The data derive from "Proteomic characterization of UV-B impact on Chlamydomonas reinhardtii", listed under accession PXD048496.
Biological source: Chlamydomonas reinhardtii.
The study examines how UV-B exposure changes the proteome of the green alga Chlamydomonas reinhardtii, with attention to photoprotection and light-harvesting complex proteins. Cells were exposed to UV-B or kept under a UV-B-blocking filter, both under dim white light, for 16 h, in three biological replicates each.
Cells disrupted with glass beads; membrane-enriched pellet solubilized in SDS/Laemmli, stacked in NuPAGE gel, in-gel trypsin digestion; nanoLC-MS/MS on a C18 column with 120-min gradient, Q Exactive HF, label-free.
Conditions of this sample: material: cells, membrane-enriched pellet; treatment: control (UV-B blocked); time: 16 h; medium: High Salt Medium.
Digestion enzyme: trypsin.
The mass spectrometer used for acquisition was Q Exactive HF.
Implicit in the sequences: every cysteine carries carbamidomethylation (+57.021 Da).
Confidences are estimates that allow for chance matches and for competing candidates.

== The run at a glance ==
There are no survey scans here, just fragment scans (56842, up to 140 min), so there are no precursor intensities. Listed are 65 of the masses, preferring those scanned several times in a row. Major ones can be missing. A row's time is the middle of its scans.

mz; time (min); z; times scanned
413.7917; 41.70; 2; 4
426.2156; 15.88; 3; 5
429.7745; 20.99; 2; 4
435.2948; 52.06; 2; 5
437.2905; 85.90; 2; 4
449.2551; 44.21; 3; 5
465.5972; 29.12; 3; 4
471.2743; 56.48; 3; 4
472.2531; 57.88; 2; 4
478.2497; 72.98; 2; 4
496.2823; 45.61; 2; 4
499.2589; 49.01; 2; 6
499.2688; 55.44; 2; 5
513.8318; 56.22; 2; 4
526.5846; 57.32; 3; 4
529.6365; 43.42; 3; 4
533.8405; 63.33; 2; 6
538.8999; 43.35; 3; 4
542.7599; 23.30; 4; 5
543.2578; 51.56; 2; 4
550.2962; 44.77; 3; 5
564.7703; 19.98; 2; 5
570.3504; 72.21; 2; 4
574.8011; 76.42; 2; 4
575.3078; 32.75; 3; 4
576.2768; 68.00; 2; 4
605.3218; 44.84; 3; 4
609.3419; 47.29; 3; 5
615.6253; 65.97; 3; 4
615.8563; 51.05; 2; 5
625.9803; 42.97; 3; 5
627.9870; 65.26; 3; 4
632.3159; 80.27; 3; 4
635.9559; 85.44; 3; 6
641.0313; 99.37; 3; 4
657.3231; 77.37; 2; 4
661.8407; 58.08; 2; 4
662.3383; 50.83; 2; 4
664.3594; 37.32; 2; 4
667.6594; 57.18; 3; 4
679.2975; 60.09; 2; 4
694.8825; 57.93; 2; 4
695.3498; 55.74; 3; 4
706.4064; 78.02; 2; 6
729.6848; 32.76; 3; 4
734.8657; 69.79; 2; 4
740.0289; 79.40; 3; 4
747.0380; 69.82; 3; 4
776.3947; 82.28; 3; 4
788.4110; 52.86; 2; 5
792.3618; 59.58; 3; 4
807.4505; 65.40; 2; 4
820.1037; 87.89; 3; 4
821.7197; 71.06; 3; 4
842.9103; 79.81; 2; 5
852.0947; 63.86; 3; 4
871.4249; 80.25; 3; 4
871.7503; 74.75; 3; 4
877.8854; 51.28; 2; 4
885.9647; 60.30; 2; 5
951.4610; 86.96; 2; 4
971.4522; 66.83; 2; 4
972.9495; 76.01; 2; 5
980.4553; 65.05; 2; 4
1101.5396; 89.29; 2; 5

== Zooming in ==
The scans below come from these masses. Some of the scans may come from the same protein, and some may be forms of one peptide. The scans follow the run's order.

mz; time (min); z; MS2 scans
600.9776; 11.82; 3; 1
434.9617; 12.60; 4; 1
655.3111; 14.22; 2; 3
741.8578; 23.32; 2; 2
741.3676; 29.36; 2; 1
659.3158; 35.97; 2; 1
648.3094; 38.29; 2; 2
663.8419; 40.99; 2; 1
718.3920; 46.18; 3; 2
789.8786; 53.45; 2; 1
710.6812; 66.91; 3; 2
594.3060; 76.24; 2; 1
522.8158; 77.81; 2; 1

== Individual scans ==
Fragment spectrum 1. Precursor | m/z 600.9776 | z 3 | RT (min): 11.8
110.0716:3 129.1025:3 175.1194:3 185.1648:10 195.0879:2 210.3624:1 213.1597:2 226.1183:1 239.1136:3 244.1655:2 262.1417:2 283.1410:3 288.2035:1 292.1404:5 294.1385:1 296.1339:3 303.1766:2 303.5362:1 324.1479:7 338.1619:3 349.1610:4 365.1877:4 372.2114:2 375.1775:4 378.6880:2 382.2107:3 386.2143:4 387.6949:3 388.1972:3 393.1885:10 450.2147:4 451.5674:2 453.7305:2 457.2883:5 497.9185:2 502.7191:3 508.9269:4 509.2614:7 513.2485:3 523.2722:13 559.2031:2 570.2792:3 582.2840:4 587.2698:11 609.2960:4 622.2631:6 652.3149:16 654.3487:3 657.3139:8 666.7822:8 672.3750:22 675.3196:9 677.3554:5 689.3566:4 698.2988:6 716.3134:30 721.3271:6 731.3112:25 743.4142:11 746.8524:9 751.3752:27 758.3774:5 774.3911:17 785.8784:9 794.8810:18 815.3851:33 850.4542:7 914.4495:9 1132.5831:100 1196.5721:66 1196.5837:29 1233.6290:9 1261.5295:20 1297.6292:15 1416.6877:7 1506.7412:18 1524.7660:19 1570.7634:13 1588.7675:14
Call: VLPGHTPGQVVEHM[Oxidation]QR [99%]
Source protein: Peptidase M20 dimerisation domain-containing protein (CHLRE_12g508500v5, A8IKB4)
Peak annotations: 110.0716 Imm-H, 175.1194 y1, 185.1648 a2, 213.1597 b2, 262.1417 y4-CH4SO²⁺, 283.1410 int PGQ, 292.1404 int PGH, 294.1385 y4²⁺, 296.1339 int GHT, 303.1766 y2, 382.2107 int PGQV, 386.2143 y3-CH4SO, 393.1885 int PGHT, 450.2147 y3, 513.2485 y8-NH3²⁺, 523.2722 y4-CH4SO, 587.2698 y4, 652.3149 y5-CH4SO, 698.2988 y5-H2O, 716.3134 y5, 785.8784 y14-H2O²⁺, 794.8810 y14²⁺, 815.3851 y6, 850.4542 y7-CH4SO, 914.4495 y7, 1132.5831 y10-CH4SO, 1196.5837 y10, 1233.6290 y11-CH4SO, 1297.6292 y11, 1416.6877 y12-H2O, 1524.7660 y14-CH4SO, 1570.7634 y14-H2O, 1588.7675 y14

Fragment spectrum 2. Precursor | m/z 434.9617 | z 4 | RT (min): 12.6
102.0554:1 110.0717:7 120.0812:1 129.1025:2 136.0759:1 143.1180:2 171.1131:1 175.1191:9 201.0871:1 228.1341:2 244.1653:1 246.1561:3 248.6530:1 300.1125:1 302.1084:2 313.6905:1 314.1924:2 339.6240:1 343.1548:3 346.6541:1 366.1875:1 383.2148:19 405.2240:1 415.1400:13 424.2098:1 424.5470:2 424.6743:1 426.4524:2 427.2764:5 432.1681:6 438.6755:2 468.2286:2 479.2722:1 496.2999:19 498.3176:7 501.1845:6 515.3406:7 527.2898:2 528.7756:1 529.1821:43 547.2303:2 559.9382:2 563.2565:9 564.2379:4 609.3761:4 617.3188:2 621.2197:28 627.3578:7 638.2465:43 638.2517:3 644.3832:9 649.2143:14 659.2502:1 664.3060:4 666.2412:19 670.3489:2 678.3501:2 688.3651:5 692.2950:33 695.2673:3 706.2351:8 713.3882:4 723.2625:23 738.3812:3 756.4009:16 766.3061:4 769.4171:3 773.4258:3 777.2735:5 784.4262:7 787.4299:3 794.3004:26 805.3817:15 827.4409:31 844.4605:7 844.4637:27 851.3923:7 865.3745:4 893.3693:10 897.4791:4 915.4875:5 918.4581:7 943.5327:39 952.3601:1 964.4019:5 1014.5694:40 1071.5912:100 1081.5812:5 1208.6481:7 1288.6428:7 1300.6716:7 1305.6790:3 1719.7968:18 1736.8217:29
Call: CRDN[Ammonia-loss]HGAVAEEALRR [90%]
Source protein: Uncharacterized protein (CHLRE_09g388200v5, A8IZK3)
Peak annotations: 102.0554 Imm-E, 110.0717 Imm-H, 143.1180 int AV-CO, 171.1131 int AV, 175.1191 y1, 201.0871 int AE, 228.1341 int GAV, 300.1125 b2-NH3, 313.6905 y5-H2O²⁺, 314.1924 y2-NH3, 415.1400 b3-NH3, 427.2764 y3-NH3, 432.1681 b3, 438.6755 b8-NH3²⁺, 498.3176 y4-NH3, 501.1845 a4, 515.3406 y4, 527.2898 y10-H2O²⁺, 529.1821 b4, 547.2303 b10²⁺, 627.3578 y5-NH3, 638.2465 a5, 644.3832 y5, 649.2143 b5-NH3, 666.2412 b5, 695.2673 a6, 706.2351 b6-NH3, 723.2625 b6, 756.4009 y6-NH3, 766.3061 a7, 773.4258 y6, 777.2735 b7-NH3, 794.3004 b7, 827.4409 y7-NH3, 844.4637 y7, 865.3745 a8, 893.3693 b8, 943.5327 y8, 964.4019 b9, 1014.5694 y9, 1071.5912 y10, 1208.6481 y11, 1288.6428 y12-NH3, 1736.8217 precursor

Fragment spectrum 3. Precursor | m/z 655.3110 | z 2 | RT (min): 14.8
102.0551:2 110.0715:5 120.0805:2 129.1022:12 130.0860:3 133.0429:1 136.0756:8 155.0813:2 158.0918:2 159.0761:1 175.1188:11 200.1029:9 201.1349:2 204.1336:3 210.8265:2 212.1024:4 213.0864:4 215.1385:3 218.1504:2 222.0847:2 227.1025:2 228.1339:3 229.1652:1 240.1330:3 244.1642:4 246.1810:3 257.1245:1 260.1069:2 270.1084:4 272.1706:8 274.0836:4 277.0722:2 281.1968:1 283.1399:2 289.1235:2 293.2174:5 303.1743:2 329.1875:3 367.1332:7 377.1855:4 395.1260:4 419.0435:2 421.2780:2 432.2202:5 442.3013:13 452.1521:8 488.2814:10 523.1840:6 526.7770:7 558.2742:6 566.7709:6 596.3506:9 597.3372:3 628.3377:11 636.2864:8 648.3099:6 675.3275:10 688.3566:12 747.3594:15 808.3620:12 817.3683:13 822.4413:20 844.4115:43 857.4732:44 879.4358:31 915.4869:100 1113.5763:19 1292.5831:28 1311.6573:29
Call: [Formyl]-DNHGAVAEEALR [70%]
Source protein: Uncharacterized protein (CHLRE_09g388200v5, A8IZK3), if the peptide is right
Peak annotations: 102.0551 Imm-E, 110.0715 Imm-H, 158.0918 y1-NH3, 175.1188 y1, 228.1339 int GAV, 367.1332 a3, 395.1260 b3, 452.1521 b4, 488.2814 y4, 523.1840 b5, 526.7770 y10²⁺, 688.3566 y6, 915.4869 y9

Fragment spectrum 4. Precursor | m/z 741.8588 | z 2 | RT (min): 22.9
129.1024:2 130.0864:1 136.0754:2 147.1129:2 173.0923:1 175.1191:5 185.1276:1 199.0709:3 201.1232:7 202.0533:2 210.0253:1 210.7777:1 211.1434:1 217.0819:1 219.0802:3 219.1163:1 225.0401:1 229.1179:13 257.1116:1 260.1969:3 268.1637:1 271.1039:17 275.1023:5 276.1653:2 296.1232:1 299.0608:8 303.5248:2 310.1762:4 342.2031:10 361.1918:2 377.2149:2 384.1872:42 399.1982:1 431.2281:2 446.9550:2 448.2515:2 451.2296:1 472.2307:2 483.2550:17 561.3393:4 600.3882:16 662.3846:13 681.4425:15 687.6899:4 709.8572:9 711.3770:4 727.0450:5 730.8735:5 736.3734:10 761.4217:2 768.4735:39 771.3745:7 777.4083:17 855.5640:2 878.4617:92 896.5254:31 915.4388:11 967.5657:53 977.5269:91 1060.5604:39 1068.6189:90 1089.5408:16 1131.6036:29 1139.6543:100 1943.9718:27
Call: DTAAM[Oxidation]VTDTIATTR [98%]
Source protein: Peptidase M20 dimerisation domain-containing protein (CHLRE_12g508500v5, A8IKB4)
Peak annotations: 175.1191 y1, 199.0709 b2-H2O, 217.0819 b2, 276.1653 y2, 377.2149 y3, 431.2281 y4-NH3, 448.2515 y4, 561.3393 y5, 662.3846 y6, 709.8572 precursor-CH4SO²⁺, 777.4083 y7, 878.4617 y8, 977.5269 y9, 1060.5604 y10-CH4SO, 1131.6036 y11-CH4SO
Looks chimeric with: DLLATAQSPRPALK, charge 2, m/z 740.93; its peaks: 147.1129 y1, 229.1179 b2, 260.1969 y2, 342.2031 b3, 681.4425 y6, 768.4735 y7, 967.5657 y9, 1068.6189 y10, 1139.6543 y11

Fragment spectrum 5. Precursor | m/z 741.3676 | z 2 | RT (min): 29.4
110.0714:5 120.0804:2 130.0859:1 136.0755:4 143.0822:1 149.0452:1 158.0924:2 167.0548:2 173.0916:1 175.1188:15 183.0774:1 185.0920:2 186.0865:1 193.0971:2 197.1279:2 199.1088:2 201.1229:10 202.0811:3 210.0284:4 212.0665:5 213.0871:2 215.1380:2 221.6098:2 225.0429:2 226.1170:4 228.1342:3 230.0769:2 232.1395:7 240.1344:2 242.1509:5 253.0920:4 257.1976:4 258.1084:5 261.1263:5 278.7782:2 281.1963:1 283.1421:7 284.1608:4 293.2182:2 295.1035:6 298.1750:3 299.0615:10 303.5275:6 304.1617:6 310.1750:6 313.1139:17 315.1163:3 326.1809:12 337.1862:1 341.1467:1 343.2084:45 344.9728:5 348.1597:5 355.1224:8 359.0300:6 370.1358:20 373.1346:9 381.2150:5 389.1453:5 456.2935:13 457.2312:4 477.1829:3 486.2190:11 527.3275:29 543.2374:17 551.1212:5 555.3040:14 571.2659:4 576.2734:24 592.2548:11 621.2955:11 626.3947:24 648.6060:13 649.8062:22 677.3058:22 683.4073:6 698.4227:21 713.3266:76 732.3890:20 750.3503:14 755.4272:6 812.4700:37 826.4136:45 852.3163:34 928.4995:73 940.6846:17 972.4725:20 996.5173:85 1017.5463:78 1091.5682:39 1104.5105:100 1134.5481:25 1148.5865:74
Call: [Formyl]-TAGDLGLIHGTNER [90%]
Source protein: Peptidase M20 dimerisation domain-containing protein (CHLRE_12g508500v5, A8IKB4)
Peak annotations: 110.0714 Imm-H, 158.0924 y1-NH3, 173.0916 a2, 175.1188 y1, 183.0774 b2-H2O, 258.1084 b3, 304.1617 y2, 355.1224 b4-H2O, 373.1346 b4, 486.2190 b5, 543.2374 b6, 555.3040 y10²⁺, 576.2734 y5, 713.3266 y6, 826.4136 y7, 996.5173 y9

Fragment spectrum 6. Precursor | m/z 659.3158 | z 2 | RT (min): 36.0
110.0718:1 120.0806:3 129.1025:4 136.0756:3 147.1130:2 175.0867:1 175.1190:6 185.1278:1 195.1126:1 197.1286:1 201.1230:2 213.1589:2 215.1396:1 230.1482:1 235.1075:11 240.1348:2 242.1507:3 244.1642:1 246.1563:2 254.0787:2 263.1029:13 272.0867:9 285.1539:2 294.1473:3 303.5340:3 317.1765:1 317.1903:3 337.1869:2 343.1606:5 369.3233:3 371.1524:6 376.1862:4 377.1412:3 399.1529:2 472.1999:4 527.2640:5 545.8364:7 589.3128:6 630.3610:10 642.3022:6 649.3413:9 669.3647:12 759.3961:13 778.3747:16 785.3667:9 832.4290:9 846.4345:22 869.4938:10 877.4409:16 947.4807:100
Call: [Formyl]-ENVTSEALEAAR [85%]
Source protein: Uncharacterized protein (CHLRE_09g388200v5, A8IZK3)
Peak annotations: 175.1190 y1, 185.1278 int AL, 201.1230 int VT, 246.1563 y2, 254.0787 b2-H2O, 272.0867 b2, 317.1903 y3, 343.1606 a3, 371.1524 b3, 472.1999 b4, 630.3610 y6, 759.3961 y7, 846.4345 y8, 947.4807 y9

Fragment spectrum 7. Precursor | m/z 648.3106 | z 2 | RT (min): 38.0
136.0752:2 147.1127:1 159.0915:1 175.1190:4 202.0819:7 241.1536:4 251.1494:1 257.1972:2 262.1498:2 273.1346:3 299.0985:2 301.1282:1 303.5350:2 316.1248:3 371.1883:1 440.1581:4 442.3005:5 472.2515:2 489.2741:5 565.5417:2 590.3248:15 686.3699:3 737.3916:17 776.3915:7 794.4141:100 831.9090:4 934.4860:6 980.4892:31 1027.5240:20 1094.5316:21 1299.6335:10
Call: SNNWGFTNLSR [99%]
Source protein: Uncharacterized protein (CHLRE_09g388200v5, A8IZK3)
Peak annotations: 159.0915 Imm-W, 175.1190 y1, 202.0819 b2, 262.1498 y2, 273.1346 int NW-CO, 299.0985 b3-NH3, 301.1282 int NW, 316.1248 b3, 472.2515 y4-NH3, 489.2741 y4, 590.3248 y5, 737.3916 y6, 794.4141 y7, 980.4892 y8, 1094.5316 y9

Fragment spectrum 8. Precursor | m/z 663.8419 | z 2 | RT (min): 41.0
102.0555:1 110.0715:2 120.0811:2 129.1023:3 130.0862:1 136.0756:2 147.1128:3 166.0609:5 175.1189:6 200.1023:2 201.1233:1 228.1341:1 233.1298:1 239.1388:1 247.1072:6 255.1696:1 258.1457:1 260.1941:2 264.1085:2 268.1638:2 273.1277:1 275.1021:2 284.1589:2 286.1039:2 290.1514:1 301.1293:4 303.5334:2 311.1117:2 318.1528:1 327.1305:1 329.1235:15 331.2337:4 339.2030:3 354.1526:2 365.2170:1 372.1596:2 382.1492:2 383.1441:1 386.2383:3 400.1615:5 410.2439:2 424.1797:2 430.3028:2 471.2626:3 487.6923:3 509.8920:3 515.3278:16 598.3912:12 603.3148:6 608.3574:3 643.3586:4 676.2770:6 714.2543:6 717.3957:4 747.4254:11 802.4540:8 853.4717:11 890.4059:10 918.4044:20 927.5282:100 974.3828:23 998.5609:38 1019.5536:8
Call: [Formyl]-HYAPLSDGGILR [85%]
Source protein: Peptidase M20 dimerisation domain-containing protein (CHLRE_12g508500v5, A8IKB4)
Peak annotations: 110.0715 Imm-H, 136.0756 Imm-Y, 166.0609 b1, 175.1189 y1, 201.1233 int LS, 228.1341 int GGI, 301.1293 a2, 311.1117 b2-H2O, 329.1235 b2, 382.1492 b3-H2O, 400.1615 b3, 515.3278 y5, 717.3957 y7, 927.5282 y9, 998.5609 y10

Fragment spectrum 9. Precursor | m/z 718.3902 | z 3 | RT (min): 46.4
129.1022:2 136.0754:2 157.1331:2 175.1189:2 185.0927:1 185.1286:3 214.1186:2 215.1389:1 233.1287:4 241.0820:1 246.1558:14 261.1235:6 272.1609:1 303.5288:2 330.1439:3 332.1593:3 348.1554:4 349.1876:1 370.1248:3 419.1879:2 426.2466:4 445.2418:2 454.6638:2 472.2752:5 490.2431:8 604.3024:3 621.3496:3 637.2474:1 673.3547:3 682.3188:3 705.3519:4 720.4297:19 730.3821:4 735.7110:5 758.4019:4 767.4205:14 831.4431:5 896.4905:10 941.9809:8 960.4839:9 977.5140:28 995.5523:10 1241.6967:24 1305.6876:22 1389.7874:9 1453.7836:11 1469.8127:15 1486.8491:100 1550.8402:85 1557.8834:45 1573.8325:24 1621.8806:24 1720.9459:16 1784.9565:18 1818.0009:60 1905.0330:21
Call: ALSPYAPPLM[Oxidation]RPLLANADAR [90%]
Source protein: Peptidase M20 dimerisation domain-containing protein (CHLRE_12g508500v5, A8IKB4)
Peak annotations: 136.0754 Imm-Y, 157.1331 a2, 175.1189 y1, 185.1286 b2, 246.1558 y2, 272.1609 b3, 330.1439 int SPY-H2O, 332.1593 int PYA, 348.1554 int SPY, 730.3821 y7, 767.4205 y14-NH3²⁺, 1389.7874 y13-CH4SO, 1453.7836 y13, 1486.8491 y14-CH4SO, 1550.8402 y14, 1557.8834 y15-CH4SO, 1621.8806 y15, 1720.9459 y16-CH4SO, 1784.9565 y16, 1818.0009 y17-CH4SO, 1905.0330 y18-CH4SO

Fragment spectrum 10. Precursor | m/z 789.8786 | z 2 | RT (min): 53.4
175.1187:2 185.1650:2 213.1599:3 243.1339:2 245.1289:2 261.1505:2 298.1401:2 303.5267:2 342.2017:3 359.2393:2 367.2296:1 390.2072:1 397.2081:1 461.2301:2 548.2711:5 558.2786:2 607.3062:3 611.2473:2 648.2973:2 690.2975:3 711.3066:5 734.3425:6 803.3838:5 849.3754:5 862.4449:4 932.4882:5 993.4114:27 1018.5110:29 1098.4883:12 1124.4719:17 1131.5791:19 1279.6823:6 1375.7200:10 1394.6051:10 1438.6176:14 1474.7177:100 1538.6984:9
Call: VLELMGSDWSEAGGK [99%]
Source protein: Peptidase M20 dimerisation domain-containing protein (CHLRE_12g508500v5, A8IKB4)
Peak annotations: 185.1650 a2, 213.1599 b2, 342.2017 b3, 461.2301 y5, 548.2711 y6, 734.3425 y7, 849.3754 y8, 993.4114 y10, 1124.4719 y11

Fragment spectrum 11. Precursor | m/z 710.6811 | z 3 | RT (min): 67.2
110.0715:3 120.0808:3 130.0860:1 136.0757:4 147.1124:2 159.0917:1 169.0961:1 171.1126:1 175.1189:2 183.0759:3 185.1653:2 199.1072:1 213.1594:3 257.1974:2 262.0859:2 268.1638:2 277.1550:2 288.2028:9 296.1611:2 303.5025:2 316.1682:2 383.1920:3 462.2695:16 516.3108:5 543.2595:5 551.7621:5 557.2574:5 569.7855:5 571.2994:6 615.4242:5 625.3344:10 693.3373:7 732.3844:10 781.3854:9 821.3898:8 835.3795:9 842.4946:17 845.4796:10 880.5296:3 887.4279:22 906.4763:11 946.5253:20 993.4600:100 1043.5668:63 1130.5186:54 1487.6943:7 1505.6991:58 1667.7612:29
Call: [Formyl]-GPLAEREPDHIFDYPAFK [90%]
Source protein: Uncharacterized protein (CHLRE_09g388200v5, A8IZK3)
Peak annotations: 110.0715 Imm-H, 120.0808 Imm-F, 130.0860 y1-NH3, 136.0757 Imm-Y, 147.1124 y1, 169.0961 int PA, 183.0759 b2, 268.1638 a3, 277.1550 y2-NH3, 296.1611 b3, 462.2695 y4, 625.3344 y5, 781.3854 b7, 887.4279 y7, 993.4600 b9, 1130.5186 b10, 1487.6943 b13-H2O, 1505.6991 b13

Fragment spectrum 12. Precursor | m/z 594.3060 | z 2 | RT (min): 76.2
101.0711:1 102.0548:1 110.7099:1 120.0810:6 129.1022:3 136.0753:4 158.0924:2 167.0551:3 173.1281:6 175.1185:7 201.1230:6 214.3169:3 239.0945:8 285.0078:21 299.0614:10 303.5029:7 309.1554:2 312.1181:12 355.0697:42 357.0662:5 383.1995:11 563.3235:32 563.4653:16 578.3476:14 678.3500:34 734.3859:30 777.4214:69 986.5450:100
Call: [Gln->pyro-Glu]-QAEVVDQIFR [99%]
Source protein: RING-type E3 ubiquitin transferase (CHLRE_09g389450v5, A0A2K3DDL6)
Peak annotations: 101.0711 Imm-Q, 102.0548 Imm-E, 120.0810 Imm-F, 158.0924 y1-NH3, 175.1185 y1, 312.1181 b3, 563.3235 y4, 678.3500 y5, 777.4214 y6

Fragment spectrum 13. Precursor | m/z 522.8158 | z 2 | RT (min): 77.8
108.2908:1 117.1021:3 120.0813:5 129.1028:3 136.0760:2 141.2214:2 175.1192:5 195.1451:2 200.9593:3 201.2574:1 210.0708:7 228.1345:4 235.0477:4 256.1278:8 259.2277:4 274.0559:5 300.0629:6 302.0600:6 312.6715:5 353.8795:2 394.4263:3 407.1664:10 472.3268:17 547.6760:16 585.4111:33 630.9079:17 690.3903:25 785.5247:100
Call: VCSLLALLR [98%]
Source protein: RING-type E3 ubiquitin transferase (CHLRE_09g389450v5, A0A2K3DDL6)
Peak annotations: 175.1192 y1, 472.3268 y4, 585.4111 y5, 785.5247 y7

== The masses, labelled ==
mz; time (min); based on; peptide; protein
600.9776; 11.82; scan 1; VLPGHTPGQVVEHM[Oxidation]QR; Peptidase M20 dimerisation domain-containing protein (A8IKB4)
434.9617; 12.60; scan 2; CRDN[Ammonia-loss]HGAVAEEALRR; Uncharacterized protein (A8IZK3)
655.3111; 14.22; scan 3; [Formyl]-DNHGAVAEEALR (uncertain); Uncharacterized protein (A8IZK3), if the peptide is right
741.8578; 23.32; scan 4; DTAAM[Oxidation]VTDTIATTR; Peptidase M20 dimerisation domain-containing protein (A8IKB4)
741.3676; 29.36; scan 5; [Formyl]-TAGDLGLIHGTNER; Peptidase M20 dimerisation domain-containing protein (A8IKB4)
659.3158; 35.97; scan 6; [Formyl]-ENVTSEALEAAR; Uncharacterized protein (A8IZK3)
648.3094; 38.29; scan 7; SNNWGFTNLSR; Uncharacterized protein (A8IZK3)
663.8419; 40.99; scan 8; [Formyl]-HYAPLSDGGILR; Peptidase M20 dimerisation domain-containing protein (A8IKB4)
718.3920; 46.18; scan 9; ALSPYAPPLM[Oxidation]RPLLANADAR; Peptidase M20 dimerisation domain-containing protein (A8IKB4)
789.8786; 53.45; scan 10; VLELMGSDWSEAGGK; Peptidase M20 dimerisation domain-containing protein (A8IKB4)
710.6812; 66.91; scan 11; [Formyl]-GPLAEREPDHIFDYPAFK; Uncharacterized protein (A8IZK3)
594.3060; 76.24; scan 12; [Gln->pyro-Glu]-QAEVVDQIFR; RING-type E3 ubiquitin transferase (A0A2K3DDL6)
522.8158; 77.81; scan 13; VCSLLALLR; RING-type E3 ubiquitin transferase (A0A2K3DDL6)

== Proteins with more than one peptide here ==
- Scans 1, 4, 5, 8, 9 and 10: 6 peptides of Peptidase M20 dimerisation domain-containing protein (CHLRE_12g508500v5, A8IKB4). These scans cover residues 307-326, 346-359, 381-396, 466-477, 486-499 and 515-529 of its 537 residues.
- Scans 2, 6, 7 and 11: 4 peptides of Uncharacterized protein (CHLRE_09g388200v5, A8IZK3). These scans cover residues 58-69, 140-154, 168-178 and 204-221 of its 230 residues. Scan 3 may belong here too.
- Scans 12 and 13: 2 peptides of RING-type E3 ubiquitin transferase (CHLRE_09g389450v5, A0A2K3DDL6). These scans cover residues 41-49 and 496-505 of its 2241 residues.